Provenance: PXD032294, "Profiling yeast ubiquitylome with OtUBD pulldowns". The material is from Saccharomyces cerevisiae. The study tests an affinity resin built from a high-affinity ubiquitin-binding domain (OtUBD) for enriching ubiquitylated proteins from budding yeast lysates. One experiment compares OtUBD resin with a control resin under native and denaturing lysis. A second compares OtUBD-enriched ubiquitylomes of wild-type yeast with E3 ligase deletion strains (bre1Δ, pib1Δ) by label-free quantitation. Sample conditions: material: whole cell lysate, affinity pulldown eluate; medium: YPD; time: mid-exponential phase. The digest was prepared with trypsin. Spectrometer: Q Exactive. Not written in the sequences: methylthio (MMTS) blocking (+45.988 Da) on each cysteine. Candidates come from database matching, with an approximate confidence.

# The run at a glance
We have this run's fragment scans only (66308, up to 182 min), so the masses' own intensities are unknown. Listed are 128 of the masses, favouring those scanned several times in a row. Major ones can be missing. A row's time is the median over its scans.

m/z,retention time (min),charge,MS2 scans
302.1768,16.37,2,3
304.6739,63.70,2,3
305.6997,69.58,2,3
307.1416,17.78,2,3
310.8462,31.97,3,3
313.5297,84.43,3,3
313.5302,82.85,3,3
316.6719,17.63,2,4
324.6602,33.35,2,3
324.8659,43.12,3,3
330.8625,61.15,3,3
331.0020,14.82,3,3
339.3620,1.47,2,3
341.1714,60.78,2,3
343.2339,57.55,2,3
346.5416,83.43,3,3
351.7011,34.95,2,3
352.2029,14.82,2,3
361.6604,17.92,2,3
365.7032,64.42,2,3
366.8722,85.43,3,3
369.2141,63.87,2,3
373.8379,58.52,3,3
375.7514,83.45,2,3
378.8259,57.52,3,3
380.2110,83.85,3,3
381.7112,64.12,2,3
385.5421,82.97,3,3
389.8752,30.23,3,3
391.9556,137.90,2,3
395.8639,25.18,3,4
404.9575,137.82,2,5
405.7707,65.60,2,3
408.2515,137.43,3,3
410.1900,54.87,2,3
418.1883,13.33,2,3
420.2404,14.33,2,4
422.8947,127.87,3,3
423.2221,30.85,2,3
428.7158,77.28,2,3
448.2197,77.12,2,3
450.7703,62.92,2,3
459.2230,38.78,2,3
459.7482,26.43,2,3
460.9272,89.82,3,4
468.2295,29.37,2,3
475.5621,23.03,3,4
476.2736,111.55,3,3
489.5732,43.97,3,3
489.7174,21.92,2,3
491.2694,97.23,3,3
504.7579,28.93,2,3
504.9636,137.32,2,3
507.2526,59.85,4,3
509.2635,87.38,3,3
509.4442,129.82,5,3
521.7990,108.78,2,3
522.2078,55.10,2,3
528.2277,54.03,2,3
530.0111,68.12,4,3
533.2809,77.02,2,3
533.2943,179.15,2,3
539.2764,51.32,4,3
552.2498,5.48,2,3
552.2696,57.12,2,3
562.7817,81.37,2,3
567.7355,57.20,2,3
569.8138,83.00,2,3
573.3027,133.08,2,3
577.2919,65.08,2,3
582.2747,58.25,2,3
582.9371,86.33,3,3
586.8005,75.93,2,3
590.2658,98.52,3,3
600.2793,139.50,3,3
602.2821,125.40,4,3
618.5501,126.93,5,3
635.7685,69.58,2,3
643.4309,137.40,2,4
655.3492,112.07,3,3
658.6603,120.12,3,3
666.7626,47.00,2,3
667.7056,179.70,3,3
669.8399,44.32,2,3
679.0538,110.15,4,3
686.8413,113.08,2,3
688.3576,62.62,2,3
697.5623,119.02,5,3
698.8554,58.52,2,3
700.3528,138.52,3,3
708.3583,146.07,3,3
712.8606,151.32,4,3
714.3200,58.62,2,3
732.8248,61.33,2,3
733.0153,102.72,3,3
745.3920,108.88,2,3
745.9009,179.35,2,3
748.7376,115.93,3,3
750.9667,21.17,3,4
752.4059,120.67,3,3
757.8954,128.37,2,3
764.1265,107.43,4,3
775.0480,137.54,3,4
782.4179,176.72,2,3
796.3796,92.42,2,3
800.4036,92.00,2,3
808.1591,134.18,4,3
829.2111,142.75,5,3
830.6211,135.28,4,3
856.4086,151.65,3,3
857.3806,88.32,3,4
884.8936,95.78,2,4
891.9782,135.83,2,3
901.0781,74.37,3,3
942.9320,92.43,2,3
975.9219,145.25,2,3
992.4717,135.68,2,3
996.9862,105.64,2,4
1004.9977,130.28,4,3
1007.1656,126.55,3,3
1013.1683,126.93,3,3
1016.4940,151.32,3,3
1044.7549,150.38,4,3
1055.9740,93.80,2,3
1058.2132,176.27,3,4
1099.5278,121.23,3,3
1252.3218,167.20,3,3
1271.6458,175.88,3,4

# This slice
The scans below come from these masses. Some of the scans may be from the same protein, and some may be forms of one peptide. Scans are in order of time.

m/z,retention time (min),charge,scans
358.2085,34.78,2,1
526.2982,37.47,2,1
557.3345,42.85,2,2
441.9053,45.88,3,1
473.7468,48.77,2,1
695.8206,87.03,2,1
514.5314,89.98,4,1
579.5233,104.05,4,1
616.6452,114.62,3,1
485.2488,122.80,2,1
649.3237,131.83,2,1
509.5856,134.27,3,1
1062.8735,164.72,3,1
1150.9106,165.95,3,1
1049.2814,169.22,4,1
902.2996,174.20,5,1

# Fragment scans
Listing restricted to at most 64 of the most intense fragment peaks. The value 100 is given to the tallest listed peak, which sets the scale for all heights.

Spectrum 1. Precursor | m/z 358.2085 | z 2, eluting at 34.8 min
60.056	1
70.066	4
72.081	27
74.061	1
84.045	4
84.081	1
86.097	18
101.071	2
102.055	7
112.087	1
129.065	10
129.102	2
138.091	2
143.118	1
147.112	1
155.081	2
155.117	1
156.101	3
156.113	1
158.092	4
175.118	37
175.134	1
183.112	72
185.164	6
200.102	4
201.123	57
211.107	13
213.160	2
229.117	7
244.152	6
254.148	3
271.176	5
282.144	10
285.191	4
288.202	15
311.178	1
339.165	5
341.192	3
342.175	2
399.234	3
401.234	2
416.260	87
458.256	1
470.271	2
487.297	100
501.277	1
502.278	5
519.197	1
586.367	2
Annotated peaks: y_1 = 175.118, y_2 = 288.202, y_4 = 416.260, y_5 = 487.297, y_5++ = 244.152, y_6 = 586.367, b_2 = 229.117, y_1-NH3 = 158.092, y_2-NH3 = 271.176, y_4-NH3 = 399.234, y_5-NH3 = 470.271, b_2-H2O = 211.107, b_3-H2O = 282.144, b_4-H2O = 339.165, a_1 = 102.055, a_2 = 201.123, internal-AG-CO = 101.071, internal-AG = 129.065, internal-AGA = 200.102, imm(V) = 72.081, imm(E-H2O) = 84.045, imm(L/I) = 86.097, imm(R-NH3) = 112.087
Putative peptide: EVAGAIR
Estimated probability: 99%
Protein: Small ribosomal subunit protein uS5 (RPS2, P25443)

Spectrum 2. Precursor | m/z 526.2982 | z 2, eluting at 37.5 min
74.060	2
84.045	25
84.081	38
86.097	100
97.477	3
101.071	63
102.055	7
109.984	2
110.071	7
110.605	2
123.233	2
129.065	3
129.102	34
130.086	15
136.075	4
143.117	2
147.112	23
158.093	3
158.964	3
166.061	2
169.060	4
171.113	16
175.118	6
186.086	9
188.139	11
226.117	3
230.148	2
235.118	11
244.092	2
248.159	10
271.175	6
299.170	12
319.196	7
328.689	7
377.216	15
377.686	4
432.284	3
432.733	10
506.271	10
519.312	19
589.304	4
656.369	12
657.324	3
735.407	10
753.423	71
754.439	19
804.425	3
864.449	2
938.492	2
Annotated peaks: y_1 = 147.112, y_2 = 248.159, y_3 = 319.196, y_4 = 432.284, y_5 = 519.312, y_6 = 656.369, y_6++ = 328.689, y_7 = 753.423, y_7++ = 377.216, y_9 = 938.492, b_2 = 171.113, b_3 = 299.170, b_8 = 804.425, y_1-H2O = 129.102, y_1-NH3 = 130.086, y_2-H2O = 230.148, y_7-H2O = 735.407, y_8-NH3 = 864.449, y_8-NH3++ = 432.733, a_2 = 143.117, a_3 = 271.175, internal-GQ-CO = 158.093, internal-GQ = 186.086, internal-QP = 226.117, internal-PH = 235.118, internal-PHSLA = 506.271, imm(T) = 74.060, imm(Q-NH3) = 84.045, imm(K-NH3) = 84.081, imm(L/I) = 86.097, imm(Q) = 101.071, imm(H) = 110.071
Putative peptide: LGQPHSLATK
Estimated probability: 99%
Protein: Small ribosomal subunit protein uS5 (RPS2, P25443)

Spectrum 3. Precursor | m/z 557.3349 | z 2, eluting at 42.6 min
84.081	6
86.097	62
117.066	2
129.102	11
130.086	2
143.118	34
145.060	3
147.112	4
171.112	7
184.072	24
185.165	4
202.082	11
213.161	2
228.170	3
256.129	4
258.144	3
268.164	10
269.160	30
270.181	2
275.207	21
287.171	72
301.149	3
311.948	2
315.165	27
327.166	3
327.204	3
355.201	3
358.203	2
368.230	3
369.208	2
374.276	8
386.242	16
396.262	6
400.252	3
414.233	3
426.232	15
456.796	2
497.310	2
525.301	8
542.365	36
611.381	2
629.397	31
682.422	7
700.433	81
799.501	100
Annotated peaks: y_1 = 147.112, y_2 = 275.207, y_3 = 374.276, y_5 = 542.365, y_6 = 629.397, y_7 = 700.433, y_8 = 799.501, y_8++ = 400.252, y_9++ = 456.796, b_2 = 145.060, b_3 = 202.082, b_4 = 315.165, b_5 = 414.233, y_1-H2O = 129.102, y_1-NH3 = 130.086, y_6-H2O = 611.381, y_7-H2O = 682.422, b_3-H2O = 184.072, a_2 = 117.066, a_4 = 287.171, internal-GI-CO = 143.118, internal-GI = 171.112, internal-IV-CO = 185.165, internal-IV = 213.161, internal-VK = 228.170, internal-ASP = 256.129, internal-SGI = 258.144, internal-PAV = 268.164, internal-GIV = 270.181, internal-ASPA = 327.166, internal-PAVK = 396.262, imm(K-NH3) = 84.081, imm(L/I) = 86.097
Putative peptide: GSGIVASPAVKK
Estimated probability: 99%
Protein: Small ribosomal subunit protein uS5 (RPS2, P25443)

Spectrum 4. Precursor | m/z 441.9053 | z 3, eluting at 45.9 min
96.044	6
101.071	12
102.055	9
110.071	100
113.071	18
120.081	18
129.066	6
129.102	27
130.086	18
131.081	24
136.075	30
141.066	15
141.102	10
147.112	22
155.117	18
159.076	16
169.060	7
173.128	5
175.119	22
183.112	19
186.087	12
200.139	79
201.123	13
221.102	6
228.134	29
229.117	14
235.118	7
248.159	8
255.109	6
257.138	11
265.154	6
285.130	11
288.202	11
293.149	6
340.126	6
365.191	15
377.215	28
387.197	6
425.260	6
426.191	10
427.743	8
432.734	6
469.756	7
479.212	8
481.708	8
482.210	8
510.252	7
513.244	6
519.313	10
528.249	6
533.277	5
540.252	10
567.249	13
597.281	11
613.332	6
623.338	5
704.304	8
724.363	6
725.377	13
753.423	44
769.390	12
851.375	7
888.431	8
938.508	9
Compared with scan 2, this peptide measures about 272.11 Da heavier. Recurring here: scan 2's y_1, y_2, y_5, y_7, y_7++ and y_9.
Annotated peaks: y_1 = 147.112, y_2 = 248.159, y_5 = 519.313, y_7 = 753.423, y_7++ = 377.215, y_9 = 938.508, y_9++ = 469.756, b_2 = 159.076, y_1-H2O = 129.102, y_1-NH3 = 130.086, y_8-NH3++ = 432.734, b_2-H2O = 141.066, b_3-H2O = 255.109, a_2 = 131.081, imm(Q) = 101.071, imm(H) = 110.071
Putative peptide: GTNLGQPHSLATK
Estimated probability: 99%
Protein: Small ribosomal subunit protein uS5 (RPS2, P25443)

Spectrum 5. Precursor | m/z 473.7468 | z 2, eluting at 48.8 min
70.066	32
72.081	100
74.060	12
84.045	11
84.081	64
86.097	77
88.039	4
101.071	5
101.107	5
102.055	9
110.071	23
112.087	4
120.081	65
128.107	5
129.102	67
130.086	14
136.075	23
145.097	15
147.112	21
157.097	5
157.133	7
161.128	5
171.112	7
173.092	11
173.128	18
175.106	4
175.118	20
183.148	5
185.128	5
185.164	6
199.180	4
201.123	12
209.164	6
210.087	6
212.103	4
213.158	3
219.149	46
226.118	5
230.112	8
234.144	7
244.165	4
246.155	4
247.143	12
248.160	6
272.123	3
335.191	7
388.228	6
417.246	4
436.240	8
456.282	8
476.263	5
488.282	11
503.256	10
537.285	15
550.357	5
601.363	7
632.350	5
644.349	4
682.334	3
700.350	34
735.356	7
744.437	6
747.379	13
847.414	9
Annotated peaks: y_1 = 147.112, y_2 = 248.160, y_3 = 335.191, y_4 = 436.240, y_5 = 537.285, y_6 = 700.350, y_7 = 847.414, b_2 = 247.143, y_1-H2O = 129.102, y_1-NH3 = 130.086, y_6-H2O = 682.334, a_2 = 219.149, imm(V) = 72.081, imm(T) = 74.060, imm(K-NH3) = 84.081, imm(K) = 101.107, imm(F) = 120.081, imm(Y) = 136.075
Putative peptide: VFYTTSTK
Estimated probability: 99%
Protein: Sulfite reductase [NADPH] subunit beta (MET5, P47169)

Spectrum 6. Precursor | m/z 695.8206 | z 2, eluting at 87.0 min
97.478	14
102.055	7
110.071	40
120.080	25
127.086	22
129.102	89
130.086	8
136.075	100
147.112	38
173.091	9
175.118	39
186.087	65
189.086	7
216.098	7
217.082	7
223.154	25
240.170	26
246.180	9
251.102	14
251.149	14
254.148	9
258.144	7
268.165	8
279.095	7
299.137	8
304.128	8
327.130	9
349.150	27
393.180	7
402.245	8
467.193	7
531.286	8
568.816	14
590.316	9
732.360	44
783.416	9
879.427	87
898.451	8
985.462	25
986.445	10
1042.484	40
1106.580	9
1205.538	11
Annotated peaks: y_1 = 175.118, y_3 = 402.245, y_4 = 531.286, y_6 = 732.360, y_7 = 879.427, y_8 = 1042.484, b_2 = 186.087, b_3 = 349.150, internal-YY-CO = 299.137, internal-YY = 327.130, imm(E) = 102.055, imm(F) = 120.080, imm(Y) = 136.075
Putative peptide: ANYYFSNENLR
Estimated probability: 99%
Protein: Chromosome instability protein 1 (CIN1, P40987)

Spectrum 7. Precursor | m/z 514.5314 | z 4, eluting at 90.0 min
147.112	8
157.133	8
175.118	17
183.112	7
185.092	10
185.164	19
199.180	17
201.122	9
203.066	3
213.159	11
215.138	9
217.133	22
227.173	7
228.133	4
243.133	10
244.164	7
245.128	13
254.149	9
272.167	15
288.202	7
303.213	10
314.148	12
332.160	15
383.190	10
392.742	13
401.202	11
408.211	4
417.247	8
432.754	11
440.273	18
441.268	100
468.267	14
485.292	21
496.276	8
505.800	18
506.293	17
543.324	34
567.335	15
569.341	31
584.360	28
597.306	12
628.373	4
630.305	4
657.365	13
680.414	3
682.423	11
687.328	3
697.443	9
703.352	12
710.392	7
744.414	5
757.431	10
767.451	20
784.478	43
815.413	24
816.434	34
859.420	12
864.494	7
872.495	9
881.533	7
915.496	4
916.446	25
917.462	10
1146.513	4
Annotated peaks: y_1 = 147.112, y_2 = 303.213, y_3 = 440.273, y_6 = 815.413, y_6++ = 408.211, y_9 = 1146.513, y_10++ = 630.305, b_5 = 569.341, b_6 = 682.423
Putative peptide: KNINVLLIDSEPYDHRK picked at isotope +1
Estimated probability: 90%
Protein: Sulfite reductase [NADPH] subunit beta (MET5, P47169)

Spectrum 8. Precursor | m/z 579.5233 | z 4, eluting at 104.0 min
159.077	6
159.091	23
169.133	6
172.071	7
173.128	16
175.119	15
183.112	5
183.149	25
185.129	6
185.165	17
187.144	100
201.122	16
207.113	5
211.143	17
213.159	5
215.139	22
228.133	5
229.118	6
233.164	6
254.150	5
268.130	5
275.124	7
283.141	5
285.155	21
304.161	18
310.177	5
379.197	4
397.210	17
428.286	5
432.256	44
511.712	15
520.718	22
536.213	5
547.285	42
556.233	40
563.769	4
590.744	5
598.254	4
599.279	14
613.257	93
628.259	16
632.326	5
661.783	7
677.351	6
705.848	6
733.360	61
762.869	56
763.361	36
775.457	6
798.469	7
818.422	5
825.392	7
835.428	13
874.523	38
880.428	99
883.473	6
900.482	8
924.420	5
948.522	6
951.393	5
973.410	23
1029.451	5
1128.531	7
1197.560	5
Annotated peaks: y_1 = 175.119, y_4 = 432.256, y_5 = 547.285, y_6 = 733.360, y_7 = 880.428, b_2 = 275.124, b_5 = 628.259, b_9++ = 520.718, b_10++ = 556.233, b_11++ = 613.257, b_12++ = 661.783, b_9-H2O++ = 511.712, internal-SI-CO = 173.128, internal-SI-H2O = 183.112, internal-PL-CO = 183.149, internal-SI = 201.122, internal-PL = 211.143, internal-ANP = 283.141, internal-FWDS = 536.213, internal-PNSNAN = 598.254, imm(W) = 159.091
Putative peptide: HHSEHPNSNANPLFWDSIGR
Estimated probability: 99%
Protein: RNA-binding protein RMD9-like, mitochondrial (YBR238C, P38330)

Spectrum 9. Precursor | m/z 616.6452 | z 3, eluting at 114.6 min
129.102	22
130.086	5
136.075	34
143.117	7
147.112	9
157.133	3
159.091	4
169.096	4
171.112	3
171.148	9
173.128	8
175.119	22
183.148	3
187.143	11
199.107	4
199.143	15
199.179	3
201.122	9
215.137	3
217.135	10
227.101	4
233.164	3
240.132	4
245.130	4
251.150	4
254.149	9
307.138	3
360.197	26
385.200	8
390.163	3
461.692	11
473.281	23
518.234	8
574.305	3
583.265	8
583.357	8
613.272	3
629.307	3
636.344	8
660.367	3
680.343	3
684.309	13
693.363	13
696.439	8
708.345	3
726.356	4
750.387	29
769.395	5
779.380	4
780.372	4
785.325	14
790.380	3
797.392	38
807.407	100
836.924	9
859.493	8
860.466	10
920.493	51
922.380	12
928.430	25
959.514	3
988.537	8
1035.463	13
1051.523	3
Annotated peaks: y_1 = 175.119, y_3 = 360.197, y_4 = 473.281, y_5 = 636.344, y_6 = 693.363, y_7 = 750.387, y_8 = 807.407, y_9 = 920.493, y_10 = 1051.523, b_2 = 169.096, b_6 = 684.309, b_7 = 797.392, b_8 = 928.430, y_8-NH3 = 790.380, y_11-NH3++ = 574.305, b_7-H2O = 779.380, b_7-NH3 = 780.372, a_7 = 769.395, internal-LG-CO = 143.117, internal-LG = 171.112, internal-LM-CO = 217.135, internal-LM = 245.130, internal-PHTYN = 613.272, internal-PHTYNL = 726.356, imm(Y) = 136.075
Putative peptide: APHTYNLMLGGGYLGQR
Estimated probability: 99%
Protein: Sulfite reductase [NADPH] subunit beta (MET5, P47169)

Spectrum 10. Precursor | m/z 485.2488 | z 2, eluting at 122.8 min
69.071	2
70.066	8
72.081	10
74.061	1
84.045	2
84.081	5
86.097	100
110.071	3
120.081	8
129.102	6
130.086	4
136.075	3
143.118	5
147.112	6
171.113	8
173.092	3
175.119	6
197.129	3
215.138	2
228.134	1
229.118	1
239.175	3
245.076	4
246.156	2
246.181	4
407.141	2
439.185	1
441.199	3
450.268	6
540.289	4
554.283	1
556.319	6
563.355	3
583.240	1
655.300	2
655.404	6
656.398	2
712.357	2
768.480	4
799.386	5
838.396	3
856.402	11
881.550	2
Annotated peaks: y_1 = 147.112, y_2 = 246.181, y_4 = 450.268, y_5 = 563.355, y_6 = 712.357, y_7 = 799.386, y_8 = 856.402, b_2 = 171.113, b_4 = 407.141, y_1-H2O = 129.102, y_1-NH3 = 130.086, y_8-H2O = 838.396, a_2 = 143.118, imm(V) = 72.081, imm(K-NH3) = 84.081, imm(L/I) = 86.097, imm(F) = 120.081
Putative peptide: LGSCLGFVK
Estimated probability: 99%
Protein: Sulfite reductase [NADPH] subunit beta (MET5, P47169)

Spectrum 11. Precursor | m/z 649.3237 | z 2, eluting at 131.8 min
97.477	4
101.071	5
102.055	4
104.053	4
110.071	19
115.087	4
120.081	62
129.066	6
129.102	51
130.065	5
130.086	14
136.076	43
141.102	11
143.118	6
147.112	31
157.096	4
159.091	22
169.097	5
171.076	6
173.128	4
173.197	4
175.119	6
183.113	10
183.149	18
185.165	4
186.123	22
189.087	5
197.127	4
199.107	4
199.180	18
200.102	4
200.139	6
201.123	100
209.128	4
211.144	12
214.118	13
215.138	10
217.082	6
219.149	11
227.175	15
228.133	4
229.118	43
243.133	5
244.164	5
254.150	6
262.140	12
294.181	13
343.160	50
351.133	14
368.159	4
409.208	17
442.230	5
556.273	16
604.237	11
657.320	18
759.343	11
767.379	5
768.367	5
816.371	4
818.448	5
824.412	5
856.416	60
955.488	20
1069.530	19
Annotated peaks: y_1 = 147.112, y_2 = 262.140, y_3 = 409.208, y_4 = 556.273, y_5 = 657.320, y_7 = 856.416, y_8 = 955.488, y_9 = 1069.530, b_2 = 229.118, b_3 = 343.160, b_4 = 442.230, y_1-H2O = 129.102, y_1-NH3 = 130.086, a_2 = 201.123, internal-NV-CO = 186.123, internal-AQ = 200.102, internal-LN-CO = 200.139, internal-NV = 214.118, internal-LN = 228.133, imm(Q) = 101.071, imm(F) = 120.081
Putative peptide: DLNVAQTFFDK
Estimated probability: 99%
Protein: RNA-binding protein RMD9-like, mitochondrial (YBR238C, P38330)

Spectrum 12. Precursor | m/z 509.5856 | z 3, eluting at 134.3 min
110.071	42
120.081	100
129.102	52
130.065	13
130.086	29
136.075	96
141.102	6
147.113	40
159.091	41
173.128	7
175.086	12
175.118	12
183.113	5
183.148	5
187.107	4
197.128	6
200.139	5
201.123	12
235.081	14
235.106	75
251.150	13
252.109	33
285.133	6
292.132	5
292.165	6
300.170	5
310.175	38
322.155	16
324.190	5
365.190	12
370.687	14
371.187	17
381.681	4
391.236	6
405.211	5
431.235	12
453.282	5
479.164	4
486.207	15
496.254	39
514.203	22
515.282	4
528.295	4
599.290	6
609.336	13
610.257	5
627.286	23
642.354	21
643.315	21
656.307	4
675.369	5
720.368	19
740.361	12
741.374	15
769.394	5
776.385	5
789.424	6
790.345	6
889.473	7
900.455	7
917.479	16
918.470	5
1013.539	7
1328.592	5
Annotated peaks: y_1 = 147.113, y_2 = 310.175, y_3 = 496.254, y_4 = 609.336, y_6 = 900.455, y_7 = 1013.539, b_4 = 514.203, b_5 = 627.286, b_6 = 790.345, y_1-H2O = 129.102, y_1-NH3 = 130.086, y_2-H2O = 292.165, y_5-NH3 = 720.368, b_5-NH3 = 610.257, a_2 = 235.106, a_4 = 486.207, a_5 = 599.290, internal-HI = 251.150, internal-NH = 252.109, internal-IW = 300.170, internal-NHI = 365.190, internal-IYQ = 405.211, imm(H) = 110.071, imm(F) = 120.081, imm(Y) = 136.075, imm(W) = 159.091
Putative peptide: DFNHIYQIWYK
Estimated probability: 99%
Protein: RNA-binding protein RMD9-like, mitochondrial (YBR238C, P38330)

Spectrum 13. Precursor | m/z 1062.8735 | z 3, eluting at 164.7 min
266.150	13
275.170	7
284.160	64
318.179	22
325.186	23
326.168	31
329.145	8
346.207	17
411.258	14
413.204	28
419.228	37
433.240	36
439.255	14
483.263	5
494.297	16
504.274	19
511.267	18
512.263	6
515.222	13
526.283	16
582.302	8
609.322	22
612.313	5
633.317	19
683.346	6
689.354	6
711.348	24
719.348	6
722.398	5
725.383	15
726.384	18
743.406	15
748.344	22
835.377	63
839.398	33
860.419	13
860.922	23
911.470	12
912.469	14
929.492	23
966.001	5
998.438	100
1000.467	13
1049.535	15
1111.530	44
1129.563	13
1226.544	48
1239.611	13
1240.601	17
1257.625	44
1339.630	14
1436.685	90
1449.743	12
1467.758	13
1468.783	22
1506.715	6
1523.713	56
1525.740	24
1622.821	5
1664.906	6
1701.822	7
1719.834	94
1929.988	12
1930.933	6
Annotated peaks: y_2 = 275.170, y_3 = 346.207, y_4 = 433.240, y_5 = 504.274, y_6 = 633.317, y_7 = 748.344, y_8 = 835.377, y_9 = 998.438, y_10 = 1111.530, y_11 = 1226.544, y_12 = 1339.630, y_13 = 1436.685, y_14 = 1523.713, y_16 = 1719.834, y_16++ = 860.419, y_18 = 1929.988, b_3 = 318.179, b_4 = 419.228, b_7 = 743.406, b_8 = 929.492, b_10 = 1129.563, b_11 = 1257.625, b_13 = 1467.758, y_16-H2O = 1701.822, b_6-H2O = 612.313, b_7-NH3 = 726.384, b_8-H2O = 911.470, b_8-NH3 = 912.469, b_11-H2O = 1239.611, b_11-NH3 = 1240.601, b_13-H2O = 1449.743, internal-PVS-H2O = 266.150, internal-PVS = 284.160, internal-PNL = 325.186, internal-PLD = 326.168, internal-AEQ = 329.145, internal-SPLD = 413.204, internal-PLDI = 439.255, internal-PLPVS = 494.297, internal-PNLW = 511.267, internal-WAEQ = 515.222, internal-PNLWA = 582.302, internal-PVSPLD = 609.322, internal-PNLWAE = 711.348, y_16++ isotope = 860.922
Putative peptide: GFLTPNLWAEQPLPVSPLDIYSDEASAQK
Estimated probability: 99%
Protein: Small ribosomal subunit protein uS5 (RPS2, P25443)

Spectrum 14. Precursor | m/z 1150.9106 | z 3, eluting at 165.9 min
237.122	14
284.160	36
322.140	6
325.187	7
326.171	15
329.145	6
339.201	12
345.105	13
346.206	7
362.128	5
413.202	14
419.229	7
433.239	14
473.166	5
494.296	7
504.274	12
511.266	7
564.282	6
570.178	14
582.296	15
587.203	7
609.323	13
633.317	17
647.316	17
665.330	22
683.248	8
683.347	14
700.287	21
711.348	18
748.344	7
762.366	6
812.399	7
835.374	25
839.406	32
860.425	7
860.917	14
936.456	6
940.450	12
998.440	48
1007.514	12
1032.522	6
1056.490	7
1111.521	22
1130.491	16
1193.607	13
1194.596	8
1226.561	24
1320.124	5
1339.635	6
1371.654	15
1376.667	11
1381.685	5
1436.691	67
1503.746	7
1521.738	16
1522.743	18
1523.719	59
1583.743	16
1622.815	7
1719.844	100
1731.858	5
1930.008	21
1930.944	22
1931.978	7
Relative to scan 13, this peptide measures about 264.11 Da heavier. Recurring here: that scan's y_10, y_11, y_12, y_13, y_14, y_16, y_16++ and y_18. Shifted by that mass: scan 13's b_3 to 582.296 (b_5 here), b_4 to 683.347 (b_6 here), b_7 to 1007.514 (b_9 here), b_8 to 1193.607 (b_10 here), b_11 to 1521.738 (b_13 here).
Annotated peaks: y_3 = 346.206, y_4 = 433.239, y_5 = 504.274, y_6 = 633.317, y_7 = 748.344, y_8 = 835.374, y_9 = 998.440, y_10 = 1111.521, y_11 = 1226.561, y_12 = 1339.635, y_13 = 1436.691, y_14 = 1523.719, y_14++ = 762.366, y_15 = 1622.815, y_16 = 1719.844, y_16++ = 860.425, y_18 = 1930.008, b_3 = 322.140, b_5 = 582.296, b_6 = 683.347, b_9 = 1007.514, b_10 = 1193.607, b_13 = 1521.738, b_15 = 1731.858, b_5-H2O = 564.282, b_6-H2O = 665.330, b_12-NH3 = 1376.667, b_13-H2O = 1503.746, a_2 = 237.122, internal-PVS = 284.160, internal-PNL = 325.187, internal-PLD = 326.171, internal-AEQ = 329.145, internal-QPL = 339.201, internal-SPLD = 413.202, internal-GFLT = 419.229, internal-PLPVS = 494.296, internal-PNLW = 511.266, internal-PVSPLD = 609.323, internal-PNLWAE = 711.348, b_13 isotope = 1522.743
Putative peptide: TYGFLTPNLWAEQPLPVSPLDIYSDEASAQK
Estimated probability: 99%
Protein: Small ribosomal subunit protein uS5 (RPS2, P25443)

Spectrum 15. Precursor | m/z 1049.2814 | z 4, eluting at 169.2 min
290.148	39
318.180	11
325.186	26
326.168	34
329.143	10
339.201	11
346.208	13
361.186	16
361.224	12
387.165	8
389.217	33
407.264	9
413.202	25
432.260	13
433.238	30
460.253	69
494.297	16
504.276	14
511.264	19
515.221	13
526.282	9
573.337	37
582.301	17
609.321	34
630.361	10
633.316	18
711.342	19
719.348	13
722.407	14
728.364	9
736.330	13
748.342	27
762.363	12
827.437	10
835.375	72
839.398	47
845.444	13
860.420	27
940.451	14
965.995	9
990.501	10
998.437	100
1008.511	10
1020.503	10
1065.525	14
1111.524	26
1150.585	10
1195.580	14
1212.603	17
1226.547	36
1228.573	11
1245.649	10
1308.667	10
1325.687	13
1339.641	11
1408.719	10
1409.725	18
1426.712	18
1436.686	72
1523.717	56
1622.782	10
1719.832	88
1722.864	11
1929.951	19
Relative to scan 14, the neutral mass is about 743.39 Da heavier. Recurring here: that scan's y_11, y_12, y_13, y_14, y_14++, y_15, y_16 and y_16++. Moved by the same mass: scan 14's b_3 to 1065.525 (b_11 here), b_5 to 1325.687 (b_13 here).
Annotated peaks: y_3 = 346.208, y_4 = 433.238, y_5 = 504.276, y_6 = 633.316, y_7 = 748.342, y_8 = 835.375, y_9 = 998.437, y_10 = 1111.524, y_11 = 1226.547, y_12 = 1339.641, y_13 = 1436.686, y_14 = 1523.717, y_14++ = 762.363, y_15 = 1622.782, y_16 = 1719.832, y_16++ = 860.420, y_18 = 1929.951, b_3 = 290.148, b_4 = 389.217, b_5 = 460.253, b_6 = 573.337, b_7 = 630.361, b_9 = 845.444, b_10 = 1008.511, b_11 = 1065.525, b_12 = 1212.603, b_13 = 1325.687, y_19-H2O++ = 1020.503, b_9-H2O = 827.437, b_10-H2O = 990.501, b_12-NH3 = 1195.580, b_13-NH3 = 1308.667, b_14-H2O = 1408.719, a_4 = 361.224, a_5 = 432.260, internal-AFV = 318.180, internal-PNL = 325.186, internal-PLD = 326.168, internal-AEQ = 329.143, internal-QPL = 339.201, internal-WAE = 387.165, internal-PLPV = 407.264, internal-SPLD = 413.202, internal-PLPVS = 494.297, internal-PNLW = 511.264, internal-WAEQ = 515.221, internal-PNLWA = 582.301, internal-PVSPLD = 609.321, internal-PNLWAE = 711.342, b_14-H2O isotope = 1409.725
Putative peptide: AAFVAIGNTYGFLTPNLWAEQPLPVSPLDIYSDEASAQK
Estimated probability: 99%
Protein: Small ribosomal subunit protein uS5 (RPS2, P25443)

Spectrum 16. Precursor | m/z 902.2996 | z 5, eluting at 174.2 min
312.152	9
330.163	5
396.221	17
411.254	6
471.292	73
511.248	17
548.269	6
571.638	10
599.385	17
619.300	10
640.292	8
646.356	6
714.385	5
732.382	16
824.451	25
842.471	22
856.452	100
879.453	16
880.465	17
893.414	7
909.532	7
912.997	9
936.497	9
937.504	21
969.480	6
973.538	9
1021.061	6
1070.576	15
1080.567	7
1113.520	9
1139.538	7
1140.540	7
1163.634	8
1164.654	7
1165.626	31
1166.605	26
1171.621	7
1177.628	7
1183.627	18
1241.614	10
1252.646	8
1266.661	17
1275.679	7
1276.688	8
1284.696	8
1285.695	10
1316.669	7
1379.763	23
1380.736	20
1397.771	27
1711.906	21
Annotated peaks: y_4 = 471.292, y_5 = 599.385, y_8 = 973.538, y_11 = 1316.669, y_15 = 1711.906, y_15++ = 856.452, y_16++ = 912.997, b_11 = 1284.696, b_12 = 1397.771, y_15-CH4SO++ = 824.451, b_4-H2O = 411.254, b_11-H2O = 1266.661, b_12-H2O = 1379.763, b_22-H2O++ = 1275.679, internal-IDT-H2O = 312.152, internal-IDT = 330.163, internal-PGLQ = 396.221, internal-PGLQD = 511.248, internal-PGLQDE = 640.292, b_11 isotope = 1285.695
Putative peptide: ITTIEEIFLHSLPVKEFQIIDTLLPGLQDEVM[Oxidation]NIKPVQK picked at isotope +2
Estimated probability: 60%
Protein: Small ribosomal subunit protein uS5 (RPS2, P25443), if the peptide is right

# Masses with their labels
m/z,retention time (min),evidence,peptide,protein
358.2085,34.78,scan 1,EVAGAIR,RPS2
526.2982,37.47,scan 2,LGQPHSLATK,RPS2
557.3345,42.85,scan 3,GSGIVASPAVKK,RPS2
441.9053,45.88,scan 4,GTNLGQPHSLATK,RPS2
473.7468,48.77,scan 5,VFYTTSTK,MET5
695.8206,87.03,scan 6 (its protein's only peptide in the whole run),ANYYFSNENLR,CIN1 (rests on one peptide)
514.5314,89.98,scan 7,KNINVLLIDSEPYDHRK picked at isotope +1,MET5
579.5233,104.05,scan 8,HHSEHPNSNANPLFWDSIGR,YBR238C
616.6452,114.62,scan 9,APHTYNLMLGGGYLGQR,MET5
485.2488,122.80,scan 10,LGSCLGFVK,MET5
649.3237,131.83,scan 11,DLNVAQTFFDK,YBR238C
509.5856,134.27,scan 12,DFNHIYQIWYK,YBR238C
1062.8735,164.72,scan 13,GFLTPNLWAEQPLPVSPLDIYSDEASAQK,RPS2
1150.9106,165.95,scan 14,TYGFLTPNLWAEQPLPVSPLDIYSDEASAQK,RPS2
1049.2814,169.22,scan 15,AAFVAIGNTYGFLTPNLWAEQPLPVSPLDIYSDEASAQK,RPS2
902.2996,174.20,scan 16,ITTIEEIFLHSLPVKEFQIIDTLLPGLQDEVM[Oxidation]NIKPVQK picked at isotope +2 (uncertain),"RPS2, if the peptide is right"

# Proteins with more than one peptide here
- Scans 1, 2, 3, 4, 13, 14 and 15: 7 peptides of Small ribosomal subunit protein uS5 (RPS2, P25443). These scans cover residues 120-126, 145-157, 175-186 and 213-251 of its 254 residues. Scan 16 may belong here too.
- Scans 5, 7, 9 and 10: 4 peptides of Sulfite reductase [NADPH] subunit beta (MET5, P47169). These scans cover residues 25-32, 502-518, 1131-1139 and 1363-1379 of its 1442 residues.
- Scans 8, 11 and 12: 3 peptides of RNA-binding protein RMD9-like, mitochondrial (YBR238C, P38330). These scans cover residues 167-186, 393-403 and 433-443 of its 731 residues.